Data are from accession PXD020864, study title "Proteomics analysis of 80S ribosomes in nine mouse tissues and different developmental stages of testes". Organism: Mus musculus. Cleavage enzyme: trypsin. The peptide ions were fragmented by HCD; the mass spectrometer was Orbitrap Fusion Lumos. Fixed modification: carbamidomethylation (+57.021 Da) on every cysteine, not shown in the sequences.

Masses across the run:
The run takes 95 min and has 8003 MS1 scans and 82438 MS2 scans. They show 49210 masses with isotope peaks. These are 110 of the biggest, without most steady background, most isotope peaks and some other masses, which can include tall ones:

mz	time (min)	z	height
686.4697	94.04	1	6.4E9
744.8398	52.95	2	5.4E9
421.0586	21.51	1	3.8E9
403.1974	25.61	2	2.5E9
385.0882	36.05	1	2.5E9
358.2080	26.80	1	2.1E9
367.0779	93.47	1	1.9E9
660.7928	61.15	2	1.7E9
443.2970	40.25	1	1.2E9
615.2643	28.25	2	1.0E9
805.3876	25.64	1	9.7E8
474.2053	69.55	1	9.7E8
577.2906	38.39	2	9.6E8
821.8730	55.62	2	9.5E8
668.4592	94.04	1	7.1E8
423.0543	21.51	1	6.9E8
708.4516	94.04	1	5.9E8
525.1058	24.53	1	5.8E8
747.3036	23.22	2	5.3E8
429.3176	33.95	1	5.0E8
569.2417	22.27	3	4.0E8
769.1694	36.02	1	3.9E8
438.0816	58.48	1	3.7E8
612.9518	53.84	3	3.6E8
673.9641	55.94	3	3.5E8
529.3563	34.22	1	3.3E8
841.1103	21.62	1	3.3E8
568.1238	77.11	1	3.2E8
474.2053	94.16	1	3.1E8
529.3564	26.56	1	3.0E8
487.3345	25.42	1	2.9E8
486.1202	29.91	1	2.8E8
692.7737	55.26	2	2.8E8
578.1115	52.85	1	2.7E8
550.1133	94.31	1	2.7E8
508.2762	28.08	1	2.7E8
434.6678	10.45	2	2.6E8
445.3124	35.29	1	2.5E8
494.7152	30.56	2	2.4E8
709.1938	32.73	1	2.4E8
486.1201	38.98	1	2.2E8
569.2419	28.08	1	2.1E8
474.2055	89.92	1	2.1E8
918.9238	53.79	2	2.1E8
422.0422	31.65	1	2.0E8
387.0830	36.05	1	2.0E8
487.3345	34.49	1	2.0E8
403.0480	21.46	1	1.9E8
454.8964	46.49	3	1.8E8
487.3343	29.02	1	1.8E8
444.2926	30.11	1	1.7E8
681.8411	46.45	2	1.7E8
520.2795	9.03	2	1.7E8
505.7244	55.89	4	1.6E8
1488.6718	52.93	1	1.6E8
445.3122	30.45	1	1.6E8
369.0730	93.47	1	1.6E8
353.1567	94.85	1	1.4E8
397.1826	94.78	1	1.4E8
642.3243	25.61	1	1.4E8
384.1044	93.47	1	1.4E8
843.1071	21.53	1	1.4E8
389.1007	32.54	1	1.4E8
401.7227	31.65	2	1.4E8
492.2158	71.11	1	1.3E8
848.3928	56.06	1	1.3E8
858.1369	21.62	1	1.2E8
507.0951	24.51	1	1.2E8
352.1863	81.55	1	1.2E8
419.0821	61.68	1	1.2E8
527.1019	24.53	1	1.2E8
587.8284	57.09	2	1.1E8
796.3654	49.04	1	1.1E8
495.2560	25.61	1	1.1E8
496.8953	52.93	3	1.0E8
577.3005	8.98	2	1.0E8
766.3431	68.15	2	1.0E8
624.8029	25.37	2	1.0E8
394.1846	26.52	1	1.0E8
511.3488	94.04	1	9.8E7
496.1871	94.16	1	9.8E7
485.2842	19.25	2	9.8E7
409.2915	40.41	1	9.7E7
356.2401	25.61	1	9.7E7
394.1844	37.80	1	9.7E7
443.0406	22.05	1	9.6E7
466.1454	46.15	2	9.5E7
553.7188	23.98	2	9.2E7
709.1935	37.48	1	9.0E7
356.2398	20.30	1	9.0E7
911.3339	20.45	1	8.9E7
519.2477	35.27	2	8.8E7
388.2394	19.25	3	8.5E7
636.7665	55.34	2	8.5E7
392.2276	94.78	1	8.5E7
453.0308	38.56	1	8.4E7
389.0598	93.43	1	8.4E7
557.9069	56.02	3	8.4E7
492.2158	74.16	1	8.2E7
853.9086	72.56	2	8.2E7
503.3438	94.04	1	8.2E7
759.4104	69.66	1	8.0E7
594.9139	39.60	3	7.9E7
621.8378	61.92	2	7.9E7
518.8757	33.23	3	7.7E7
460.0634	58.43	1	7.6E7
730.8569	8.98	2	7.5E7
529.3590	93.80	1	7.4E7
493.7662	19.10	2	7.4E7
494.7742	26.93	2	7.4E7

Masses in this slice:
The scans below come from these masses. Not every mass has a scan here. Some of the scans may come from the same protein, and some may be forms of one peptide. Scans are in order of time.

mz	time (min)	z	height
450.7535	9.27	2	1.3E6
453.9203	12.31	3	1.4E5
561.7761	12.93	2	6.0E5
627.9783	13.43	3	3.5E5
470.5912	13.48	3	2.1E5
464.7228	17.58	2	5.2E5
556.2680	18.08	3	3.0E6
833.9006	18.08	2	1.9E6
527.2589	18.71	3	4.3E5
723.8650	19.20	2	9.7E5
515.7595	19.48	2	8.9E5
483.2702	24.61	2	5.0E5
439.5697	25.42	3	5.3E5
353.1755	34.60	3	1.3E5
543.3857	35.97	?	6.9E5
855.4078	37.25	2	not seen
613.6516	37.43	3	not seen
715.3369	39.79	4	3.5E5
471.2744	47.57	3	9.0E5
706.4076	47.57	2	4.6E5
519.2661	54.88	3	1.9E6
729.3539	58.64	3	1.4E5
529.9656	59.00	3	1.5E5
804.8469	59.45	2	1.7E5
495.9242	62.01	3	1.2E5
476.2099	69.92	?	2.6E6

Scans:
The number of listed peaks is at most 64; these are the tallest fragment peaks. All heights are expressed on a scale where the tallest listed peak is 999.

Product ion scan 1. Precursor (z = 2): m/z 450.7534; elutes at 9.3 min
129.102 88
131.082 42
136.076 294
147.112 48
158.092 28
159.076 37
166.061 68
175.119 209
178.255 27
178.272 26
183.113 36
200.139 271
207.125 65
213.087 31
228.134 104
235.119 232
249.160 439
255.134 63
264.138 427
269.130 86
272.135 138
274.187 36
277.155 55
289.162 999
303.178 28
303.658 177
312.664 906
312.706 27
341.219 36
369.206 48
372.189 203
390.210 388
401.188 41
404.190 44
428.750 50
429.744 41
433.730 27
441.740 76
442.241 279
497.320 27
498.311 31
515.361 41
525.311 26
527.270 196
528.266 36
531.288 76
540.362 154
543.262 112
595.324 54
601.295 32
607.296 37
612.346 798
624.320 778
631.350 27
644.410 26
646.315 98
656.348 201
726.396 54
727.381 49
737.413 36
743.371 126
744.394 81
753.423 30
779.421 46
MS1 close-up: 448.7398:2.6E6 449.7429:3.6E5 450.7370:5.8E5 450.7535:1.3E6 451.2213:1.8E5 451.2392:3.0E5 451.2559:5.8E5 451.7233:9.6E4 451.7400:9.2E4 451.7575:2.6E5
Suggested sequence: NLIRDNR
ID confidence: 98%
Interpreted peaks:
129.102 88 none
131.082 42 none
136.076 294 none
147.112 48 none
158.092 28 y1-NH3
159.076 37 none
166.061 68 none
175.119 209 y1
178.255 27 none
178.272 26 none
183.113 36 none
200.139 271 a2
207.125 65 none
213.087 31 none
228.134 104 b2
235.119 232 none
249.160 439 none
255.134 63 none
264.138 427 none
269.130 86 none
272.135 138 y2-NH3
274.187 36 none
277.155 55 none
289.162 999 y2
303.178 28 none
303.658 177 none
312.664 906 none
312.706 27 none
341.219 36 b3
369.206 48 none
372.189 203 none
390.210 388 none
401.188 41 none
404.190 44 y3
428.750 50 none
429.744 41 none
433.730 27 none
441.740 76 none
442.241 279 p-NH3^2
497.320 27 b4
498.311 31 none
515.361 41 none
525.311 26 none
527.270 196 none
528.266 36 none
531.288 76 none
540.362 154 none
543.262 112 y4-NH3
595.324 54 b5-NH3
601.295 32 none
607.296 37 none
612.346 798 b5
624.320 778 none
631.350 27 none
644.410 26 none
646.315 98 none
656.348 201 y5-NH3
726.396 54 b6
727.381 49 none
737.413 36 none
743.371 126 none
744.394 81 none
753.423 30 none
779.421 46 none

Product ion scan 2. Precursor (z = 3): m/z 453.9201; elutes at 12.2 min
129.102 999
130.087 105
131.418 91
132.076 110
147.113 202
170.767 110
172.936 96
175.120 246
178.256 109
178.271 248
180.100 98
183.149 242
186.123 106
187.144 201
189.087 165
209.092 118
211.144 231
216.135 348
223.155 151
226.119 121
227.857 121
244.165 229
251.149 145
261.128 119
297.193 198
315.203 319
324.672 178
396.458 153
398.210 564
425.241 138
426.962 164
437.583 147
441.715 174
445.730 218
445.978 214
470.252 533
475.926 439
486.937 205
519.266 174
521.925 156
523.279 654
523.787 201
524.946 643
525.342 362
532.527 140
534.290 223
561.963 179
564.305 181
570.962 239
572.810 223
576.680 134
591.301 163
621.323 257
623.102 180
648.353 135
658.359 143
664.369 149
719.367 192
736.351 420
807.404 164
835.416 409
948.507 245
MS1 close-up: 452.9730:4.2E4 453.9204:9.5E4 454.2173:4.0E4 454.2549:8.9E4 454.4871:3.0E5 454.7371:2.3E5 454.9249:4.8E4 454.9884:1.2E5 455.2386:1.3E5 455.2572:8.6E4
Suggested sequence: SKVPLVDSSGKDK
ID confidence: 99%
Interpreted peaks:
129.102 999 y1-H2O
130.087 105 y1-NH3
131.418 91 none
132.076 110 none
147.113 202 y1
170.767 110 none
172.936 96 none
175.120 246 none
178.256 109 none
178.271 248 none
180.100 98 none
183.149 242 none
186.123 106 none
187.144 201 none
189.087 165 none
209.092 118 none
211.144 231 none
216.135 348 b2
223.155 151 none
226.119 121 none
227.857 121 none
244.165 229 none
251.149 145 none
261.128 119 none
297.193 198 b3-H2O
315.203 319 b3
324.672 178 none
396.458 153 none
398.210 564 none
425.241 138 internal-PLVD
426.962 164 none
437.583 147 none
441.715 174 none
445.730 218 none
445.978 214 none
470.252 533 none
475.926 439 none
486.937 205 none
519.266 174 none
521.925 156 none
523.279 654 y10^2
523.787 201 none
524.946 643 none
525.342 362 b5
532.527 140 none
534.290 223 y5
561.963 179 none
564.305 181 y11-NH3^2
570.962 239 none
572.810 223 y11^2
576.680 134 none
591.301 163 none
621.323 257 y6
623.102 180 none
648.353 135 none
658.359 143 none
664.369 149 none
719.367 192 none
736.351 420 y7
807.404 164 none
835.416 409 y8
948.507 245 y9

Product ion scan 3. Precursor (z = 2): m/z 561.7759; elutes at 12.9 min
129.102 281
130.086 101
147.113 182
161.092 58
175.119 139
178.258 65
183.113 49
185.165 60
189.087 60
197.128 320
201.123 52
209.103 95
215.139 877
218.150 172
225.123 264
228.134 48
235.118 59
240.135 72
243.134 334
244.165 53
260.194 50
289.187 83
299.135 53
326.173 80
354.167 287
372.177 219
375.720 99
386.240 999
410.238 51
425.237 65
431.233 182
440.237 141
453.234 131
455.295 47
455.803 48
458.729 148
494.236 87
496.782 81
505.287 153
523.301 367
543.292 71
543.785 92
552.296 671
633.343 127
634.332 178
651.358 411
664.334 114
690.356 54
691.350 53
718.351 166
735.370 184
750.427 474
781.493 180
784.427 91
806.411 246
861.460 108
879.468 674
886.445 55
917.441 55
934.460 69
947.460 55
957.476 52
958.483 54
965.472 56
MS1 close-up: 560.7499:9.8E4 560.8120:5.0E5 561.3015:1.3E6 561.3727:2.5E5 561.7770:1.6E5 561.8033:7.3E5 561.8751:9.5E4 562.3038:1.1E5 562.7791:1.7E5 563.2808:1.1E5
Suggested sequence: TSQAATPSMTK
ID confidence: 90%
Interpreted peaks:
129.102 281 y1-H2O
130.086 101 y1-NH3
147.113 182 y1
161.092 58 a2
175.119 139 none
178.258 65 none
183.113 49 none
185.165 60 none
189.087 60 b2
197.128 320 none
201.123 52 none
209.103 95 none
215.139 877 none
218.150 172 none
225.123 264 none
228.134 48 none
235.118 59 none
240.135 72 none
243.134 334 none
244.165 53 none
260.194 50 none
289.187 83 none
299.135 53 b3-H2O
326.173 80 none
354.167 287 none
372.177 219 none
375.720 99 none
386.240 999 none
410.238 51 none
425.237 65 none
431.233 182 none
440.237 141 none
453.234 131 none
455.295 47 none
455.803 48 none
458.729 148 y9-H2O^2
494.236 87 none
496.782 81 none
505.287 153 none
523.301 367 none
543.292 71 none
543.785 92 none
552.296 671 none
633.343 127 none
634.332 178 none
651.358 411 none
664.334 114 y6
690.356 54 none
691.350 53 none
718.351 166 y7-NH3
735.370 184 y7
750.427 474 none
781.493 180 none
784.427 91 none
806.411 246 y8
861.460 108 none
879.468 674 none
886.445 55 none
917.441 55 y9-NH3
934.460 69 y9
947.460 55 none
957.476 52 none
958.483 54 none
965.472 56 none

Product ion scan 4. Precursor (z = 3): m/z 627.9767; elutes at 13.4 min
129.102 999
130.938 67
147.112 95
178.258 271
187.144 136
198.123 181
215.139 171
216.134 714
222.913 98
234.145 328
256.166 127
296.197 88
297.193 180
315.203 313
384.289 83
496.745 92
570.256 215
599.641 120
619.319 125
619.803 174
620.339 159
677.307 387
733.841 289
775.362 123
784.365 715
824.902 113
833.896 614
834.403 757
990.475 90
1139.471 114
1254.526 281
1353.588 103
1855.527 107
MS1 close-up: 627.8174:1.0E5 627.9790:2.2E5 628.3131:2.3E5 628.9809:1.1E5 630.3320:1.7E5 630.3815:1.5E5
Suggested sequence: SKVTLVDSSCKDQAESK
ID confidence: 99%
Interpreted peaks:
129.102 999 y1-H2O
130.938 67 none
147.112 95 y1
178.258 271 none
187.144 136 internal-TL-CO
198.123 181 b2-H2O
215.139 171 internal-TL
216.134 714 b2
222.913 98 none
234.145 328 y2
256.166 127 b5-H2O^2
296.197 88 none
297.193 180 b3-H2O
315.203 313 b3
384.289 83 none
496.745 92 none
570.256 215 y10^2
599.641 120 none
619.319 125 none
619.803 174 none
620.339 159 none
677.307 387 y6
733.841 289 y13^2
775.362 123 y14-H2O^2
784.365 715 y14^2
824.902 113 b15^2
833.896 614 y15^2
834.403 757 y15^2+i
990.475 90 none
1139.471 114 none
1254.526 281 y11
1353.588 103 y12
1855.527 107 none

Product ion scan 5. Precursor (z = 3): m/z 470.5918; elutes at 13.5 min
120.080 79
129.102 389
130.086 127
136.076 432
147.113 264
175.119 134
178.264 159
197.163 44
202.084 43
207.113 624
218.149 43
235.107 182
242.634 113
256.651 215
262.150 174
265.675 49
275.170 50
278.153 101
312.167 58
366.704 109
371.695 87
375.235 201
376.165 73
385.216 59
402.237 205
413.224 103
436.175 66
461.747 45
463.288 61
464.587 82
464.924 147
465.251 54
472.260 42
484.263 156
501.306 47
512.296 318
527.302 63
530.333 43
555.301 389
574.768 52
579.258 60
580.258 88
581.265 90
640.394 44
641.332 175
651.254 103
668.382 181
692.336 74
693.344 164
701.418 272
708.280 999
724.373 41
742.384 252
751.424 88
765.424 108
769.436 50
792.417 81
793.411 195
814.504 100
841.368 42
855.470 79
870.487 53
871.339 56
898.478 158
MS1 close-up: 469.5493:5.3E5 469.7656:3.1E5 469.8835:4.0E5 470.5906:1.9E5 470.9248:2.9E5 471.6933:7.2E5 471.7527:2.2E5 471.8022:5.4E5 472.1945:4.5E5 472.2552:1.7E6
Suggested sequence: RQQAALTEHLSR
ID confidence: 99%
Interpreted peaks:
120.080 79 none
129.102 389 none
130.086 127 none
136.076 432 none
147.113 264 none
175.119 134 y1
178.264 159 none
197.163 44 none
202.084 43 none
207.113 624 b3^2
218.149 43 none
235.107 182 none
242.634 113 b4^2
256.651 215 y4^2
262.150 174 y2
265.675 49 none
275.170 50 none
278.153 101 b5^2
312.167 58 y5-H2O^2
366.704 109 none
371.695 87 y6^2
375.235 201 y3
376.165 73 none
385.216 59 b7^2
402.237 205 none
413.224 103 b3
436.175 66 none
461.747 45 none
463.288 61 none
464.587 82 p-H2O^3
464.924 147 none
465.251 54 none
472.260 42 none
484.263 156 b4
501.306 47 none
512.296 318 y4
527.302 63 a5
530.333 43 none
555.301 389 b5
574.768 52 none
579.258 60 none
580.258 88 none
581.265 90 none
640.394 44 none
641.332 175 y5
651.254 103 none
668.382 181 b6
692.336 74 none
693.344 164 none
701.418 272 none
708.280 999 none
724.373 41 y6-H2O
742.384 252 y6
751.424 88 b7-H2O
765.424 108 none
769.436 50 b7
792.417 81 none
793.411 195 none
814.504 100 none
841.368 42 none
855.470 79 y7
870.487 53 none
871.339 56 none
898.478 158 b8

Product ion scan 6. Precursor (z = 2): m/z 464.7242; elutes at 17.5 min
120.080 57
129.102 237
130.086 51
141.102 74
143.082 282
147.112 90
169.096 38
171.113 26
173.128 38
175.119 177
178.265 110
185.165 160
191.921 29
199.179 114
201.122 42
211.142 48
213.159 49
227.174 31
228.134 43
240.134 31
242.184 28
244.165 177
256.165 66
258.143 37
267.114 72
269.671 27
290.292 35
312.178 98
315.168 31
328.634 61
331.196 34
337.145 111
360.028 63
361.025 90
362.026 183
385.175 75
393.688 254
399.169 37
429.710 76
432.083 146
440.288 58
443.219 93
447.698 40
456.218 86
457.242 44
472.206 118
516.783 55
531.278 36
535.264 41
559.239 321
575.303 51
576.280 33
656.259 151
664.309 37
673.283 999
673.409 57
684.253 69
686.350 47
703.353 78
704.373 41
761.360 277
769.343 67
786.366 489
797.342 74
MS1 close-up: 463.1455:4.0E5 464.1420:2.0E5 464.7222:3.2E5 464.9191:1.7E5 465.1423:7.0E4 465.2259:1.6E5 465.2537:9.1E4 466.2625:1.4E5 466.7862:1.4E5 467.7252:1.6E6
Suggested sequence: (+43.01)-VINSCHR
ID confidence: 80%
Interpreted peaks:
120.080 57 none
129.102 237 none
130.086 51 none
141.102 74 none
143.082 282 b1
147.112 90 none
169.096 38 none
171.113 26 none
173.128 38 none
175.119 177 y1
178.265 110 none
185.165 160 none
191.921 29 none
199.179 114 none
201.122 42 none
211.142 48 none
213.159 49 none
227.174 31 none
228.134 43 internal-IN
240.134 31 none
242.184 28 none
244.165 177 none
256.165 66 b2
258.143 37 none
267.114 72 none
269.671 27 none
290.292 35 none
312.178 98 y2
315.168 31 internal-INS
328.634 61 y5-NH3^2
331.196 34 none
337.145 111 y5^2
360.028 63 none
361.025 90 none
362.026 183 none
385.175 75 y6-NH3^2
393.688 254 y6^2
399.169 37 none
429.710 76 none
432.083 146 none
440.288 58 none
443.219 93 none
447.698 40 none
456.218 86 none
457.242 44 b4
472.206 118 y3
516.783 55 none
531.278 36 none
535.264 41 none
559.239 321 y4
575.303 51 none
576.280 33 none
656.259 151 y5-NH3
664.309 37 none
673.283 999 y5
673.409 57 none
684.253 69 none
686.350 47 none
703.353 78 none
704.373 41 none
761.360 277 none
769.343 67 y6-NH3
786.366 489 y6
797.342 74 none

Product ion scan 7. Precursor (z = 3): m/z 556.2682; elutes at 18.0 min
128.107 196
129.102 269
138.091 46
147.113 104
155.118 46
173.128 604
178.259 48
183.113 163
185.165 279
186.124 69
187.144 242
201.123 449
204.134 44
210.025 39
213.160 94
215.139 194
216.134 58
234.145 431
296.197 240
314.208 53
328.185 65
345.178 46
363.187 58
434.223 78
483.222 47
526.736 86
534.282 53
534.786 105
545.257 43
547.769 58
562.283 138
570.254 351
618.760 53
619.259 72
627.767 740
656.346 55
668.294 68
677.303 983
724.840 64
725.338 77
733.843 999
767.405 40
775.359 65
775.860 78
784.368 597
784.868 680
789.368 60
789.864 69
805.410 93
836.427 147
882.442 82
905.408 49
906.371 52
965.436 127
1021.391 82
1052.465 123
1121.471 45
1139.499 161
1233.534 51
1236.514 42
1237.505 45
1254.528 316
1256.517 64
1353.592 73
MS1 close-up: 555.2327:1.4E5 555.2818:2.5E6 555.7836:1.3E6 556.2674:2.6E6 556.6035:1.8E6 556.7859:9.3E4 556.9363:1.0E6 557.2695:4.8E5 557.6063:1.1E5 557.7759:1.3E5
Relative to scan 4, the neutral mass is about 215.13 Da lighter. Recurring here: that scan's y1, y2, y10^2, y11, y12, y13^2 and y14^2.
Suggested sequence: VTLVDSSCKDQAESK
ID confidence: 99%
Interpreted peaks:
128.107 196 none
129.102 269 y1-H2O
138.091 46 none
147.113 104 y1
155.118 46 none
173.128 604 a2
178.259 48 none
183.113 163 b2-H2O
185.165 279 internal-LV-CO
186.124 69 none
187.144 242 internal-TL-CO
201.123 449 b2
204.134 44 none
210.025 39 none
213.160 94 internal-LV
215.139 194 internal-TL
216.134 58 y2-H2O
234.145 431 y2
296.197 240 b3-H2O
314.208 53 b3
328.185 65 internal-LVD
345.178 46 y3-H2O
363.187 58 y3
434.223 78 y4
483.222 47 y8^2
526.736 86 y9^2
534.282 53 none
534.786 105 none
545.257 43 y5-NH3
547.769 58 none
562.283 138 y5
570.254 351 y10^2
618.760 53 y11-H2O^2
619.259 72 y11-NH3^2
627.767 740 y11^2
656.346 55 none
668.294 68 y12-H2O^2
677.303 983 none
724.840 64 y13-H2O^2
725.338 77 y13-H2O^2+i
733.843 999 y13^2
767.405 40 none
775.359 65 y14-H2O^2
775.860 78 y14-NH3^2
784.368 597 y14^2
784.868 680 y14^2+i
789.368 60 none
789.864 69 none
805.410 93 y7
836.427 147 none
882.442 82 none
905.408 49 none
906.371 52 none
965.436 127 y8
1021.391 82 none
1052.465 123 y9
1121.471 45 none
1139.499 161 y10
1233.534 51 none
1236.514 42 y11-H2O
1237.505 45 y11-NH3
1254.528 316 y11
1256.517 64 none
1353.592 73 y12

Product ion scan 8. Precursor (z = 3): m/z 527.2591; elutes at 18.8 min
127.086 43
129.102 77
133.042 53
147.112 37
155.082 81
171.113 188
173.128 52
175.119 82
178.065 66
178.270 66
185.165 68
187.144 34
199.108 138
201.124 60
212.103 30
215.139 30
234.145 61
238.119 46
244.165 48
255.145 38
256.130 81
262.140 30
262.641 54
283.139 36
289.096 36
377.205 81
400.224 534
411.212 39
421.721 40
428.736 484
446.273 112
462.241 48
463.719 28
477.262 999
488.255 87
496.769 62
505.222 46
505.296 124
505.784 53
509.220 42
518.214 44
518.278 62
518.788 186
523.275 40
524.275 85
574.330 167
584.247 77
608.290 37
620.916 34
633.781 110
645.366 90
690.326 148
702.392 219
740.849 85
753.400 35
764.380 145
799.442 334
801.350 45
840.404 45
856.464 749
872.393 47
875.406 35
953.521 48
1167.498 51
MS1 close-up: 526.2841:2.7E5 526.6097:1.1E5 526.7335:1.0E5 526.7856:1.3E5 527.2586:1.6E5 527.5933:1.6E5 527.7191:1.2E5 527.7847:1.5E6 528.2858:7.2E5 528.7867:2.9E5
Suggested sequence: VTLVDSCKDQAESK
ID confidence: 90%
Interpreted peaks:
127.086 43 none
129.102 77 y1-H2O
133.042 53 immonium C(cam)
147.112 37 y1
155.082 81 none
171.113 188 none
173.128 52 a2
175.119 82 none
178.065 66 none
178.270 66 none
185.165 68 none
187.144 34 none
199.108 138 none
201.124 60 b2
212.103 30 none
215.139 30 none
234.145 61 y2
238.119 46 none
244.165 48 none
255.145 38 none
256.130 81 none
262.140 30 none
262.641 54 none
283.139 36 none
289.096 36 none
377.205 81 none
400.224 534 none
411.212 39 none
421.721 40 none
428.736 484 none
446.273 112 none
462.241 48 none
463.719 28 none
477.262 999 none
488.255 87 none
496.769 62 none
505.222 46 none
505.296 124 none
505.784 53 none
509.220 42 none
518.214 44 none
518.278 62 none
518.788 186 none
523.275 40 none
524.275 85 none
574.330 167 none
584.247 77 y10^2
608.290 37 none
620.916 34 none
633.781 110 y11^2
645.366 90 none
690.326 148 y12^2
702.392 219 none
740.849 85 y13^2
753.400 35 none
764.380 145 none
799.442 334 none
801.350 45 none
840.404 45 none
856.464 749 none
872.393 47 none
875.406 35 none
953.521 48 none
1167.498 51 y10
Probably co-isolated: TPGPGAQSALR (2+), giving y1 (175.119) | b2 (199.108) | b3 (256.130) | y4 (446.273) | y5 (574.330) | y6 (645.366) | y7 (702.392) | y8 (799.442) | y9 (856.464) | y10 (953.521)

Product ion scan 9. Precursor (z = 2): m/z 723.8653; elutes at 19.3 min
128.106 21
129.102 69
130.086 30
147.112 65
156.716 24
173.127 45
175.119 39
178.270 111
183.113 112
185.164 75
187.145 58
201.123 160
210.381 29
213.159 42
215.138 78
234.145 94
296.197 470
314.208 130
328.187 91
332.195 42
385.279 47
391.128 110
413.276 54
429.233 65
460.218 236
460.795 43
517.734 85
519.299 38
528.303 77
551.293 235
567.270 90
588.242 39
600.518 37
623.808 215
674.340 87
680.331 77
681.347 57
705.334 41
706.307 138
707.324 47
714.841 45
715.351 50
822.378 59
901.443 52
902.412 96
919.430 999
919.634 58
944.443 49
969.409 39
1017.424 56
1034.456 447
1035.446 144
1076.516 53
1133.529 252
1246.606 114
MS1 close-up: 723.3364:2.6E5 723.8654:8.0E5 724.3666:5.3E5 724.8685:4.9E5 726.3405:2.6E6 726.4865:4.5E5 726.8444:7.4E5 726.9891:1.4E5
Suggested sequence: VTLVDPSCKDNAK
ID confidence: 99%
Interpreted peaks:
128.106 21 none
129.102 69 y1-H2O
130.086 30 y1-NH3
147.112 65 y1
156.716 24 none
173.127 45 a2
175.119 39 none
178.270 111 none
183.113 112 b2-H2O
185.164 75 internal-LV-CO
187.145 58 internal-TL-CO
201.123 160 b2
210.381 29 none
213.159 42 internal-LV
215.138 78 internal-TL
234.145 94 none
296.197 470 b3-H2O
314.208 130 b3
328.187 91 internal-LVD
332.195 42 y3
385.279 47 a4
391.128 110 none
413.276 54 b4
429.233 65 internal-TLVD
460.218 236 y8^2
460.795 43 none
517.734 85 y9^2
519.299 38 none
528.303 77 b5
551.293 235 none
567.270 90 y10^2
588.242 39 internal-PSCKD
600.518 37 none
623.808 215 y11^2
674.340 87 y12^2
680.331 77 none
681.347 57 none
705.334 41 none
706.307 138 none
707.324 47 none
714.841 45 none
715.351 50 p-NH3^2
822.378 59 y7
901.443 52 none
902.412 96 y8-NH3
919.430 999 y8
919.634 58 none
944.443 49 none
969.409 39 none
1017.424 56 y9-NH3
1034.456 447 y9
1035.446 144 none
1076.516 53 none
1133.529 252 y10
1246.606 114 y11

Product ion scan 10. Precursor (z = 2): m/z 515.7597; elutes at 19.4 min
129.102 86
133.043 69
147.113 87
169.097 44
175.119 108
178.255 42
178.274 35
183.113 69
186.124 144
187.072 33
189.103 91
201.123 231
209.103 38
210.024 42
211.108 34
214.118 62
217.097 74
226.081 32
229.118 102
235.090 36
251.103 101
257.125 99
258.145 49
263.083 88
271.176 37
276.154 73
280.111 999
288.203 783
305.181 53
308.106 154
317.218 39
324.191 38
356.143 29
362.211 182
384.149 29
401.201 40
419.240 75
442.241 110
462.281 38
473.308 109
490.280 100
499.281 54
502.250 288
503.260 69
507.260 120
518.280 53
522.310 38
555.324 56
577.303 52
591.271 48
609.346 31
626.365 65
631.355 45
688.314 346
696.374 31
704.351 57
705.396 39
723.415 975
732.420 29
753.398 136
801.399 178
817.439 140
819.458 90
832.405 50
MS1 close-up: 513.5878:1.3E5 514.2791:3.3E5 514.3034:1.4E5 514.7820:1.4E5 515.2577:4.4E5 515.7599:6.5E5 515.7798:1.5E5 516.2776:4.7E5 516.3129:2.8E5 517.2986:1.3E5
Suggested sequence: CFPAIHASK
ID confidence: 99%
Interpreted peaks:
129.102 86 y1-H2O
133.043 69 a1
147.113 87 y1
169.097 44 none
175.119 108 none
178.255 42 none
178.274 35 none
183.113 69 none
186.124 144 none
187.072 33 none
189.103 91 none
201.123 231 none
209.103 38 none
210.024 42 none
211.108 34 none
214.118 62 none
217.097 74 none
226.081 32 none
229.118 102 none
235.090 36 none
251.103 101 none
257.125 99 none
258.145 49 none
263.083 88 none
271.176 37 none
276.154 73 none
280.111 999 a2
288.203 783 none
305.181 53 y3
308.106 154 b2
317.218 39 none
324.191 38 none
356.143 29 none
362.211 182 y7^2
384.149 29 none
401.201 40 none
419.240 75 internal-PAIH
442.241 110 y4
462.281 38 none
473.308 109 none
490.280 100 internal-PAIHA
499.281 54 none
502.250 288 none
503.260 69 none
507.260 120 none
518.280 53 none
522.310 38 none
555.324 56 y5
577.303 52 none
591.271 48 none
609.346 31 none
626.365 65 y6
631.355 45 none
688.314 346 none
696.374 31 none
704.351 57 none
705.396 39 none
723.415 975 y7
732.420 29 none
753.398 136 none
801.399 178 none
817.439 140 none
819.458 90 none
832.405 50 none

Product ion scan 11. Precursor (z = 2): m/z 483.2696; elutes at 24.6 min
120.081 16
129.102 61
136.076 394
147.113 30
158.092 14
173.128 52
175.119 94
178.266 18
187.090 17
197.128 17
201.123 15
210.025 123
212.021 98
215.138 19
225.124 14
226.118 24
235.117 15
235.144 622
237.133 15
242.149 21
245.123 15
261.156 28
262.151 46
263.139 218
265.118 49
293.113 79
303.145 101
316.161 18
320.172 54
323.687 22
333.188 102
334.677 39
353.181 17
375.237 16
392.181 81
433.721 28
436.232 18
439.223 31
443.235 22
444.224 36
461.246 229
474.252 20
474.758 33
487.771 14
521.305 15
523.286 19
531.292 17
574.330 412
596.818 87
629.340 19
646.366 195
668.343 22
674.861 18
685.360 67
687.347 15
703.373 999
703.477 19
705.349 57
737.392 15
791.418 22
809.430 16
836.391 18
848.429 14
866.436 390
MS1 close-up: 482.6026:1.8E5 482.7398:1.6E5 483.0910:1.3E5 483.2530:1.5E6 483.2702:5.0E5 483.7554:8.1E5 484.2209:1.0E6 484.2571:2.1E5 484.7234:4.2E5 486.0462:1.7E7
Suggested sequence: YRPLFNR
ID confidence: 70%
Interpreted peaks:
120.081 16 immonium F
129.102 61 none
136.076 394 immonium Y
147.113 30 none
158.092 14 y1-NH3
173.128 52 none
175.119 94 y1
178.266 18 none
187.090 17 none
197.128 17 none
201.123 15 none
210.025 123 none
212.021 98 none
215.138 19 none
225.124 14 none
226.118 24 none
235.117 15 none
235.144 622 none
237.133 15 none
242.149 21 none
245.123 15 none
261.156 28 none
262.151 46 none
263.139 218 none
265.118 49 none
293.113 79 none
303.145 101 b2-NH3
316.161 18 none
320.172 54 b2
323.687 22 y5^2
333.188 102 none
334.677 39 none
353.181 17 none
375.237 16 none
392.181 81 none
433.721 28 none
436.232 18 y3
439.223 31 none
443.235 22 none
444.224 36 none
461.246 229 none
474.252 20 none
474.758 33 p-NH3^2
487.771 14 none
521.305 15 none
523.286 19 none
531.292 17 none
574.330 412 none
596.818 87 none
629.340 19 y5-NH3
646.366 195 y5
668.343 22 none
674.861 18 none
685.360 67 none
687.347 15 none
703.373 999 none
703.477 19 none
705.349 57 none
737.392 15 none
791.418 22 b6
809.430 16 none
836.391 18 none
848.429 14 none
866.436 390 none
Probably co-isolated: VYELQASR (2+), giving y2 (262.151) | b2 (263.139) | y3 (333.188) | b3 (392.181) | y4 (461.246) | y5 (574.330) | y6 (703.373) | y7 (866.436)

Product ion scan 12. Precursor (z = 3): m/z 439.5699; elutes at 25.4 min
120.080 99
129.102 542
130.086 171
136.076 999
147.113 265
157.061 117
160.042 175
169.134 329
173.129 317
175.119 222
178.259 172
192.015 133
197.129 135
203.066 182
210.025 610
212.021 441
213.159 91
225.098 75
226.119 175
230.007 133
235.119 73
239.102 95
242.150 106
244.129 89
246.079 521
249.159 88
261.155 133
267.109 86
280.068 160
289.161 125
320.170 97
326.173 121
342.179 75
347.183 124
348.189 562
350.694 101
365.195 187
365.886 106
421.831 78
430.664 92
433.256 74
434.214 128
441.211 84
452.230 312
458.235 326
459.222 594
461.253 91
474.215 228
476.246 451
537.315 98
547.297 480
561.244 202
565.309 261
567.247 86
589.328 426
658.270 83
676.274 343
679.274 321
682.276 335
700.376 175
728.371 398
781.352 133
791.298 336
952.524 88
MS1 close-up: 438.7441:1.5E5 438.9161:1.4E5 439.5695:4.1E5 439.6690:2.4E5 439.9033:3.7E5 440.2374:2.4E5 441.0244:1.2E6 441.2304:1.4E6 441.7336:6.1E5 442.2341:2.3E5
Suggested sequence: NIHSLYLQSNK
ID confidence: 99%
Interpreted peaks:
120.080 99 none
129.102 542 y1-H2O
130.086 171 y1-NH3
136.076 999 immonium Y
147.113 265 y1
157.061 117 none
160.042 175 none
169.134 329 none
173.129 317 none
175.119 222 none
178.259 172 none
192.015 133 none
197.129 135 none
203.066 182 none
210.025 610 none
212.021 441 none
213.159 91 none
225.098 75 internal-HS
226.119 175 none
230.007 133 none
235.119 73 none
239.102 95 none
242.150 106 internal-LQ
244.129 89 y2-NH3
246.079 521 none
249.159 88 none
261.155 133 y2
267.109 86 none
280.068 160 none
289.161 125 none
320.170 97 none
326.173 121 none
342.179 75 none
347.183 124 b3-H2O
348.189 562 y3
350.694 101 none
365.195 187 b3
365.886 106 none
421.831 78 none
430.664 92 none
433.256 74 none
434.214 128 b4-H2O
441.211 84 none
452.230 312 b4
458.235 326 y4-H2O
459.222 594 y4-NH3
461.253 91 none
474.215 228 none
476.246 451 y4
537.315 98 a5
547.297 480 b5-H2O
561.244 202 none
565.309 261 b5
567.247 86 none
589.328 426 y5
658.270 83 none
676.274 343 none
679.274 321 none
682.276 335 none
700.376 175 a6
728.371 398 b6
781.352 133 none
791.298 336 none
952.524 88 y8

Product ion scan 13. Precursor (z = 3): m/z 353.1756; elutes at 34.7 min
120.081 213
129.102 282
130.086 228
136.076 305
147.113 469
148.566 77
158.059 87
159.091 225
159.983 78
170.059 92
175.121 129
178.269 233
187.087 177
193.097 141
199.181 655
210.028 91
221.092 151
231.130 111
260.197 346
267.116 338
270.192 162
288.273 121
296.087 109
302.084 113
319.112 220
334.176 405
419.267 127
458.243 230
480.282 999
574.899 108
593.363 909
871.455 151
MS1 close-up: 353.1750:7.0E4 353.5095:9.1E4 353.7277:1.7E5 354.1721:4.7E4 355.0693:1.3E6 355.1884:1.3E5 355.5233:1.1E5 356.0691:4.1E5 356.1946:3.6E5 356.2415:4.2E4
Suggested sequence: no confident match

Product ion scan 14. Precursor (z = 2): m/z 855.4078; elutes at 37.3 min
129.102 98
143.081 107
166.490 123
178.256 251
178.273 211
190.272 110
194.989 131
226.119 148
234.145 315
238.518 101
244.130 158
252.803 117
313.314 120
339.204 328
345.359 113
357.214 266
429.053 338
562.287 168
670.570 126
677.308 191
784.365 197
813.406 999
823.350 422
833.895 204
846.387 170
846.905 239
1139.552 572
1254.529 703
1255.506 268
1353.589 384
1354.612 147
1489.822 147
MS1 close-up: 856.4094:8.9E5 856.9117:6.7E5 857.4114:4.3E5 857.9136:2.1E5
Compared with scan 7, the neutral mass is about 43.02 Da heavier. The peaks in common include scan 7's y2, y5, y11, y12 and y14^2.
Suggested sequence: (+43.01)-VTLVDSSCKDQAESK
ID confidence: 85%
Interpreted peaks:
129.102 98 y1-H2O
143.081 107 b1
166.490 123 none
178.256 251 none
178.273 211 none
190.272 110 none
194.989 131 none
226.119 148 b2-H2O
234.145 315 y2
238.518 101 none
244.130 158 b2
252.803 117 none
313.314 120 none
339.204 328 b3-H2O
345.359 113 none
357.214 266 b3
429.053 338 none
562.287 168 y5
670.570 126 none
677.308 191 y6
784.365 197 y14^2
813.406 999 none
823.350 422 none
833.895 204 none
846.387 170 p-H2O^2
846.905 239 p-NH3^2
1139.552 572 none
1254.529 703 y11
1255.506 268 none
1353.589 384 y12
1354.612 147 none
1489.822 147 none

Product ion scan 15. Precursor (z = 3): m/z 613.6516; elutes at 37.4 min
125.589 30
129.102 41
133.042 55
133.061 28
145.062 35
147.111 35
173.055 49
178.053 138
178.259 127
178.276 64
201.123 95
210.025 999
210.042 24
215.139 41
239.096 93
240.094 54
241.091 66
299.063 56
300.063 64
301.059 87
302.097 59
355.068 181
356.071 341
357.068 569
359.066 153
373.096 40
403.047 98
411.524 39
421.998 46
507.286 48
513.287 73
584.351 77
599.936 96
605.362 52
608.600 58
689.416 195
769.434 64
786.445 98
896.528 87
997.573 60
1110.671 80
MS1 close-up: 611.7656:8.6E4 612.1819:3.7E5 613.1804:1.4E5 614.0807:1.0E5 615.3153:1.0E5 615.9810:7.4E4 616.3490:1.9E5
Suggested sequence: DGECPAVITPSKPLAQR
ID confidence: 99%
Interpreted peaks:
125.589 30 none
129.102 41 none
133.042 55 immonium C(cam)
133.061 28 none
145.062 35 a2
147.111 35 none
173.055 49 b2
178.053 138 none
178.259 127 none
178.276 64 none
201.123 95 none
210.025 999 none
210.042 24 none
215.139 41 none
239.096 93 none
240.094 54 none
241.091 66 none
299.063 56 none
300.063 64 none
301.059 87 none
302.097 59 b3
355.068 181 none
356.071 341 none
357.068 569 none
359.066 153 none
373.096 40 none
403.047 98 none
411.524 39 none
421.998 46 none
507.286 48 none
513.287 73 y14^3
584.351 77 y5
599.936 96 none
605.362 52 y11^2
608.600 58 none
689.416 195 y13^2
769.434 64 y14^2
786.445 98 none
896.528 87 y8
997.573 60 y9
1110.671 80 y10

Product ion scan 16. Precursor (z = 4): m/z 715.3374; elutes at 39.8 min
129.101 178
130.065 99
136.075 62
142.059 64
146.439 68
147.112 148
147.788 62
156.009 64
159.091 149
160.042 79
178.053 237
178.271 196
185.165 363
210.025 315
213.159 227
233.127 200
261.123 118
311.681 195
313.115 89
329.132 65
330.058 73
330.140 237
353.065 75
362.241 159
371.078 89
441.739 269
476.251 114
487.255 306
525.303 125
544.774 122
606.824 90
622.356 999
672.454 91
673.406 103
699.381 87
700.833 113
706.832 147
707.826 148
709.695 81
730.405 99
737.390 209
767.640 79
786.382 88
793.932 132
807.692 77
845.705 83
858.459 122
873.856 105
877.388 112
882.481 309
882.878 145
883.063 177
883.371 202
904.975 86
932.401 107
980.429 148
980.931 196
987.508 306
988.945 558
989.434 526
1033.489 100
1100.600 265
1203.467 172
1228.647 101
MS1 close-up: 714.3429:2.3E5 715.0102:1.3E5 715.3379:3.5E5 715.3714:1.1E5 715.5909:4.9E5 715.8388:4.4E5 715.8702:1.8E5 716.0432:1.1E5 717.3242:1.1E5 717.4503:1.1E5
Suggested sequence: IVLNGHEEQNHESTWSDPYPYSKK
ID confidence: 90%
Interpreted peaks:
129.101 178 y1-H2O
130.065 99 none
136.075 62 immonium Y
142.059 64 none
146.439 68 none
147.112 148 y1
147.788 62 none
156.009 64 none
159.091 149 immonium W
160.042 79 none
178.053 237 none
178.271 196 none
185.165 363 a2
210.025 315 none
213.159 227 b2
233.127 200 none
261.123 118 none
311.681 195 y5^2
313.115 89 none
329.132 65 none
330.058 73 none
330.140 237 none
353.065 75 none
362.241 159 y3
371.078 89 none
441.739 269 y7^2
476.251 114 internal-PYSK
487.255 306 none
525.303 125 y4
544.774 122 none
606.824 90 none
622.356 999 y5
672.454 91 none
673.406 103 none
699.381 87 none
700.833 113 b12^2
706.832 147 none
707.826 148 none
709.695 81 none
730.405 99 none
737.390 209 none
767.640 79 none
786.382 88 none
793.932 132 none
807.692 77 none
845.705 83 none
858.459 122 none
873.856 105 none
877.388 112 none
882.481 309 y7
882.878 145 none
883.063 177 none
883.371 202 none
904.975 86 none
932.401 107 none
980.429 148 b17-NH3^2
980.931 196 b17-NH3^2+i
987.508 306 none
988.945 558 b17^2
989.434 526 none
1033.489 100 none
1100.600 265 none
1203.467 172 none
1228.647 101 none
Probably co-isolated: NSQLEQENNLLK (2+), giving b3 (330.140) | y6 (730.405) | y8 (987.508) | y9 (1100.600) | y10 (1228.647)

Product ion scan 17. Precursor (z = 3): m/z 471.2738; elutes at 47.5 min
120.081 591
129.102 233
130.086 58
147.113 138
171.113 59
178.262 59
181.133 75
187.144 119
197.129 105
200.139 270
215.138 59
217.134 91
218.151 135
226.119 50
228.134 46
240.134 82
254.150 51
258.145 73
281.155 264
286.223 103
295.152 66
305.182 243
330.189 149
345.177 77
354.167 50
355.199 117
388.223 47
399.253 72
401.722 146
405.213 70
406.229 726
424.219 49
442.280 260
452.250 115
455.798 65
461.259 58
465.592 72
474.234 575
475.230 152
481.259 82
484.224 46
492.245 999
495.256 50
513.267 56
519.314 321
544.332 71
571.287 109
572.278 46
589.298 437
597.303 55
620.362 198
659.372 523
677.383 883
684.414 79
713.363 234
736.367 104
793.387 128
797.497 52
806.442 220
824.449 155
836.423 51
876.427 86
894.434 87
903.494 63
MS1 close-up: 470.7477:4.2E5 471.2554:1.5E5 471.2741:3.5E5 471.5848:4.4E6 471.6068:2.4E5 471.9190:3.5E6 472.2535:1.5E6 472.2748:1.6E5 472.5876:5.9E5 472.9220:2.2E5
Suggested sequence: QLEMILNKPGLR
ID confidence: 90%
Interpreted peaks:
120.081 591 none
129.102 233 none
130.086 58 none
147.113 138 none
171.113 59 none
178.262 59 none
181.133 75 none
187.144 119 none
197.129 105 none
200.139 270 none
215.138 59 none
217.134 91 none
218.151 135 none
226.119 50 none
228.134 46 none
240.134 82 none
254.150 51 none
258.145 73 none
281.155 264 none
286.223 103 none
295.152 66 none
305.182 243 none
330.189 149 none
345.177 77 none
354.167 50 b3-NH3
355.199 117 none
388.223 47 none
399.253 72 y7^2
401.722 146 none
405.213 70 none
406.229 726 none
424.219 49 none
442.280 260 y4
452.250 115 none
455.798 65 y8^2
461.259 58 none
465.592 72 none
474.234 575 none
475.230 152 none
481.259 82 none
484.224 46 b4-H2O
492.245 999 none
495.256 50 none
513.267 56 none
519.314 321 none
544.332 71 none
571.287 109 none
572.278 46 none
589.298 437 none
597.303 55 b5-H2O
620.362 198 none
659.372 523 none
677.383 883 none
684.414 79 y6
713.363 234 none
736.367 104 none
793.387 128 none
797.497 52 y7
806.442 220 none
824.449 155 none
836.423 51 none
876.427 86 none
894.434 87 none
903.494 63 none

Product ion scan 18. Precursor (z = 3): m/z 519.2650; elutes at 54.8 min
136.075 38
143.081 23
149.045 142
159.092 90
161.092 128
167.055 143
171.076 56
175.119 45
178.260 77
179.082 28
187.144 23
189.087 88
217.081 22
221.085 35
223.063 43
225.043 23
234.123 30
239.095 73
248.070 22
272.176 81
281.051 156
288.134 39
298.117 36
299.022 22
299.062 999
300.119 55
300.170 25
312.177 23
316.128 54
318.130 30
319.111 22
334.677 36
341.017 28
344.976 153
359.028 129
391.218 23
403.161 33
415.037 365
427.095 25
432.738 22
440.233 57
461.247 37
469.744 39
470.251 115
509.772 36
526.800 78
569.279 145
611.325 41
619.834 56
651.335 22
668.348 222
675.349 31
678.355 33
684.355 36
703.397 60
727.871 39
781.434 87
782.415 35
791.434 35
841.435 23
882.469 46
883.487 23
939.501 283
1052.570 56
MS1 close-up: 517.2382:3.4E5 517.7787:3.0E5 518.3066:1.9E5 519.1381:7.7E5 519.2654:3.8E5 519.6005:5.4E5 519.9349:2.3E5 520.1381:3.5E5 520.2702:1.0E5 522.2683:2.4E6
Suggested sequence: TSEWIGTIVEQHR
ID confidence: 65%
Lower-ranked matches: TSEWIGTLVEQHR 35%
Mass alone cannot separate the I and L versions.
Interpreted peaks, taking the likeliest candidate:
136.075 38 none
143.081 23 none
149.045 142 none
159.092 90 immonium W
161.092 128 a2
167.055 143 none
171.076 56 b2-H2O
175.119 45 y1
178.260 77 none
179.082 28 none
187.144 23 none
189.087 88 b2
217.081 22 none
221.085 35 none
223.063 43 none
225.043 23 none
234.123 30 none
239.095 73 none
248.070 22 none
272.176 81 none
281.051 156 none
288.134 39 none
298.117 36 none
299.022 22 none
299.062 999 none
300.119 55 b3-H2O
300.170 25 none
312.177 23 y2
316.128 54 none
318.130 30 b3
319.111 22 none
334.677 36 y5^2
341.017 28 none
344.976 153 none
359.028 129 none
391.218 23 y6^2
403.161 33 internal-SEW
415.037 365 none
427.095 25 none
432.738 22 y7-H2O^2
440.233 57 y3
461.247 37 y8-H2O^2
469.744 39 none
470.251 115 y8^2
509.772 36 none
526.800 78 y9^2
569.279 145 y4
611.325 41 y10-NH3^2
619.834 56 y10^2
651.335 22 none
668.348 222 y5
675.349 31 y11-H2O^2
678.355 33 none
684.355 36 y11^2
703.397 60 none
727.871 39 y12^2
781.434 87 y6
782.415 35 none
791.434 35 none
841.435 23 none
882.469 46 y7
883.487 23 none
939.501 283 y8
1052.570 56 y9

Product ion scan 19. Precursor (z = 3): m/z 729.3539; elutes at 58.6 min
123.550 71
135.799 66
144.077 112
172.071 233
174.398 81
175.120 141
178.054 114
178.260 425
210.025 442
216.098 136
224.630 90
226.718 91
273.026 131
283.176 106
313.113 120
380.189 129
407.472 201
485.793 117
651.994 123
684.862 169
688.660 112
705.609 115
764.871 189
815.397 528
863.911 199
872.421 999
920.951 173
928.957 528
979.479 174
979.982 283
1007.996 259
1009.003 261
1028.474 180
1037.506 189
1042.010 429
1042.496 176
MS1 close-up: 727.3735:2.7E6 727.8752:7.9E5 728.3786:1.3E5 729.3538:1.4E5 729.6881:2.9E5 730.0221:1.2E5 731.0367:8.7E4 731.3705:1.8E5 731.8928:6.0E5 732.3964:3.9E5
Suggested sequence: NGGTLNTCALRPMYIYGER
ID confidence: 99%
Interpreted peaks:
123.550 71 none
135.799 66 none
144.077 112 a2
172.071 233 b2
174.398 81 none
175.120 141 y1
178.054 114 none
178.260 425 none
210.025 442 none
216.098 136 internal-NT
224.630 90 none
226.718 91 none
273.026 131 none
283.176 106 none
313.113 120 b4-NH3
380.189 129 none
407.472 201 none
485.793 117 none
651.994 123 none
684.862 169 y11^2
688.660 112 none
705.609 115 none
764.871 189 y12^2
815.397 528 y13^2
863.911 199 y14-NH3^2
872.421 999 y14^2
920.951 173 none
928.957 528 y15^2
979.479 174 y16^2
979.982 283 y16^2+i
1007.996 259 y17^2
1009.003 261 none
1028.474 180 y8
1037.506 189 none
1042.010 429 none
1042.496 176 none

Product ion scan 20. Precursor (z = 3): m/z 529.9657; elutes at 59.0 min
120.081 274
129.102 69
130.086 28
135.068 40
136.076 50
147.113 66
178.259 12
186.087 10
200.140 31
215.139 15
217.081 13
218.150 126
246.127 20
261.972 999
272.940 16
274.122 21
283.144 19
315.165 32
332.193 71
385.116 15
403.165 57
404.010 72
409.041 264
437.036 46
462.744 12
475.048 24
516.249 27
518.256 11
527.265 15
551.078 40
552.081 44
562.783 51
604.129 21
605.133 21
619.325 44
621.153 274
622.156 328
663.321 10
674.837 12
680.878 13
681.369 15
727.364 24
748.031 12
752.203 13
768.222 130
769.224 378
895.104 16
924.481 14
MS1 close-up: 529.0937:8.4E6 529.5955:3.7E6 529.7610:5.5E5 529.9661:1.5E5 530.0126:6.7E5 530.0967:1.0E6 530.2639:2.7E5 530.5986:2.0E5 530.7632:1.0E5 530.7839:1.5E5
Suggested sequence: QVPIAPLHLSLEDR
ID confidence: 45%
Lower-ranked matches: LLRLGNSTDALESAK 5%
Another sequence also explains some of the peaks.
Interpreted peaks, taking the likeliest candidate:
120.081 274 none
129.102 69 none
130.086 28 none
135.068 40 none
136.076 50 none
147.113 66 none
178.259 12 none
186.087 10 none
200.140 31 a2
215.139 15 none
217.081 13 none
218.150 126 none
246.127 20 none
261.972 999 none
272.940 16 none
274.122 21 none
283.144 19 none
315.165 32 none
332.193 71 none
385.116 15 none
403.165 57 none
404.010 72 none
409.041 264 none
437.036 46 none
462.744 12 none
475.048 24 none
516.249 27 none
518.256 11 none
527.265 15 none
551.078 40 none
552.081 44 none
562.783 51 none
604.129 21 none
605.133 21 none
619.325 44 none
621.153 274 none
622.156 328 none
663.321 10 none
674.837 12 none
680.878 13 y12^2
681.369 15 none
727.364 24 none
748.031 12 none
752.203 13 none
768.222 130 none
769.224 378 none
895.104 16 none
924.481 14 none

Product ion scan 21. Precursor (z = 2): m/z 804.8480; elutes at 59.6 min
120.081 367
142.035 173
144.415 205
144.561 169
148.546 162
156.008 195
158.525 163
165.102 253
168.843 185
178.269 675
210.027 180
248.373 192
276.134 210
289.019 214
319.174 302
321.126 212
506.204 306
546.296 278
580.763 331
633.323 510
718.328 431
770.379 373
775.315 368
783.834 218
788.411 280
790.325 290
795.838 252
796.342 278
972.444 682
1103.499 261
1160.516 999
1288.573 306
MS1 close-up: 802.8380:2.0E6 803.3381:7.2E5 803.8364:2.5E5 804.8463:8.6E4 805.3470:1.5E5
Suggested sequence: (+42.01)-MFQGMDSHSGGLGSR
ID confidence: 99%
Interpreted peaks:
120.081 367 immonium F
142.035 173 none
144.415 205 none
144.561 169 none
148.546 162 none
156.008 195 none
158.525 163 none
165.102 253 none
168.843 185 none
178.269 675 none
210.027 180 none
248.373 192 none
276.134 210 internal-FQ
289.019 214 none
319.174 302 y3
321.126 212 b2
506.204 306 b4
546.296 278 y6
580.763 331 y12^2
633.323 510 y7
718.328 431 y14^2
770.379 373 y8
775.315 368 none
783.834 218 none
788.411 280 none
790.325 290 none
795.838 252 p-H2O^2
796.342 278 p-NH3^2
972.444 682 y10
1103.499 261 y11
1160.516 999 y12
1288.573 306 y13

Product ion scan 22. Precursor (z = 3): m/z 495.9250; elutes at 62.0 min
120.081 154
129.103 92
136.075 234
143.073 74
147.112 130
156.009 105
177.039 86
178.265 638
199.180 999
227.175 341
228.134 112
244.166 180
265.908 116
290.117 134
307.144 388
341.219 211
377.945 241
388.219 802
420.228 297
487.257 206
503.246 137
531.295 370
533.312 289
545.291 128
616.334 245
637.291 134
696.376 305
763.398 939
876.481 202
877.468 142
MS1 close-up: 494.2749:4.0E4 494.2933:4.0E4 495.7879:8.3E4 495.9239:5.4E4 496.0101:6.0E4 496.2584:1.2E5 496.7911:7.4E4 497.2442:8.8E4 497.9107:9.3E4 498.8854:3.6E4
Suggested sequence: KTGMLMQYLLCK
ID confidence: 99%
Interpreted peaks:
120.081 154 none
129.103 92 y1-H2O
136.075 234 immonium Y
143.073 74 none
147.112 130 y1
156.009 105 none
177.039 86 none
178.265 638 none
199.180 999 none
227.175 341 none
228.134 112 none
244.166 180 none
265.908 116 none
290.117 134 y2-NH3
307.144 388 y2
341.219 211 none
377.945 241 none
388.219 802 none
420.228 297 y3
487.257 206 none
503.246 137 none
531.295 370 b5
533.312 289 y4
545.291 128 none
616.334 245 none
637.291 134 none
696.376 305 y5
763.398 939 none
876.481 202 none
877.468 142 none

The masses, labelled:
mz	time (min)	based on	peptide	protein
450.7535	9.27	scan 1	NLIRDNR	Cct5
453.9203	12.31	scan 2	SKVPLVDSSGKDK	Mageb4
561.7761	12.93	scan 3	TSQAATPSMTK	Lrrc46
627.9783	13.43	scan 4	SKVTLVDSSCKDQAESK	Mageb4
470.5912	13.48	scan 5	RQQAALTEHLSR	Lrrc46
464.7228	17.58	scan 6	(+43.01)-VINSCHR (uncertain)	Cct5, if the peptide is right
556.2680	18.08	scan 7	VTLVDSSCKDQAESK	Mageb4
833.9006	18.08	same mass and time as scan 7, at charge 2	VTLVDSSCKDQAESK	Mageb4
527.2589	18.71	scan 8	VTLVDSCKDQAESK	Mageb4
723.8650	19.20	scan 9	VTLVDPSCKDNAK	Mageb4
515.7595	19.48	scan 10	CFPAIHASK	Slc44a2
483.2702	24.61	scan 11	YRPLFNR (uncertain)	Hsd3b1, if the peptide is right
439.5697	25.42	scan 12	NIHSLYLQSNK	Lrrc46
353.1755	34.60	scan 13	not assigned	-
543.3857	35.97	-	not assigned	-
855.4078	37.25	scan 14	(+43.01)-VTLVDSSCKDQAESK	Mageb4
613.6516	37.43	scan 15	DGECPAVITPSKPLAQR	Slc44a2
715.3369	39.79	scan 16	IVLNGHEEQNHESTWSDPYPYSKK	Hsd3b1
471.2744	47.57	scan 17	QLEMILNKPGLR	Akr1cl
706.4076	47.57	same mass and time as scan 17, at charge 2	QLEMILNKPGLR	Akr1cl
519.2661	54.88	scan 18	TSEWIGTIVEQHR (I or L uncertain)	Hsd3b1 (or a close relative)
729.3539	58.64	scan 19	NGGTLNTCALRPMYIYGER	Hsd3b1
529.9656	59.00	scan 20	QVPIAPLHLSLEDR (only a guess)	Mprip, if the peptide is right
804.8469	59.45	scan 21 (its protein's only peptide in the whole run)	(+42.01)-MFQGMDSHSGGLGSR	RIKEN cDNA 1700049L16 gene (Q8BW07) (rests on one peptide)
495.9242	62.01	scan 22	KTGMLMQYLLCK	Mageb4
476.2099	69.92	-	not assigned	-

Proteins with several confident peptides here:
- Scans 2, 4, 7, 8, 9, 14 and 22: 6 peptides of Melanoma-associated antigen B4 (Mageb4, A2A9R3). These scans cover residues 114-125, 351-380, 412-425 and 542-554 of its 556 residues.
- Scans 3, 5 and 12: 3 peptides of Leucine-rich repeat-containing protein 46 (Lrrc46, Q9DAP0). These scans cover residues 71-81, 220-231 and 305-315 of its 323 residues.
- Scans 10 and 15: 2 peptides of Choline transporter-like protein 2 (Slc44a2, Q8BY89). These scans cover residues 155-180 of its 706 residues.
- Scans 16, 18 and 19: 3 peptides of 3 beta-hydroxysteroid dehydrogenase/Delta 5-->4-isomerase type 1 (Hsd3b1, P24815). These scans cover residues 137-160, 176-194 and 353-365 of its 373 residues. 1 of the peptides could also come from a close relative. Scan 11 may belong here too.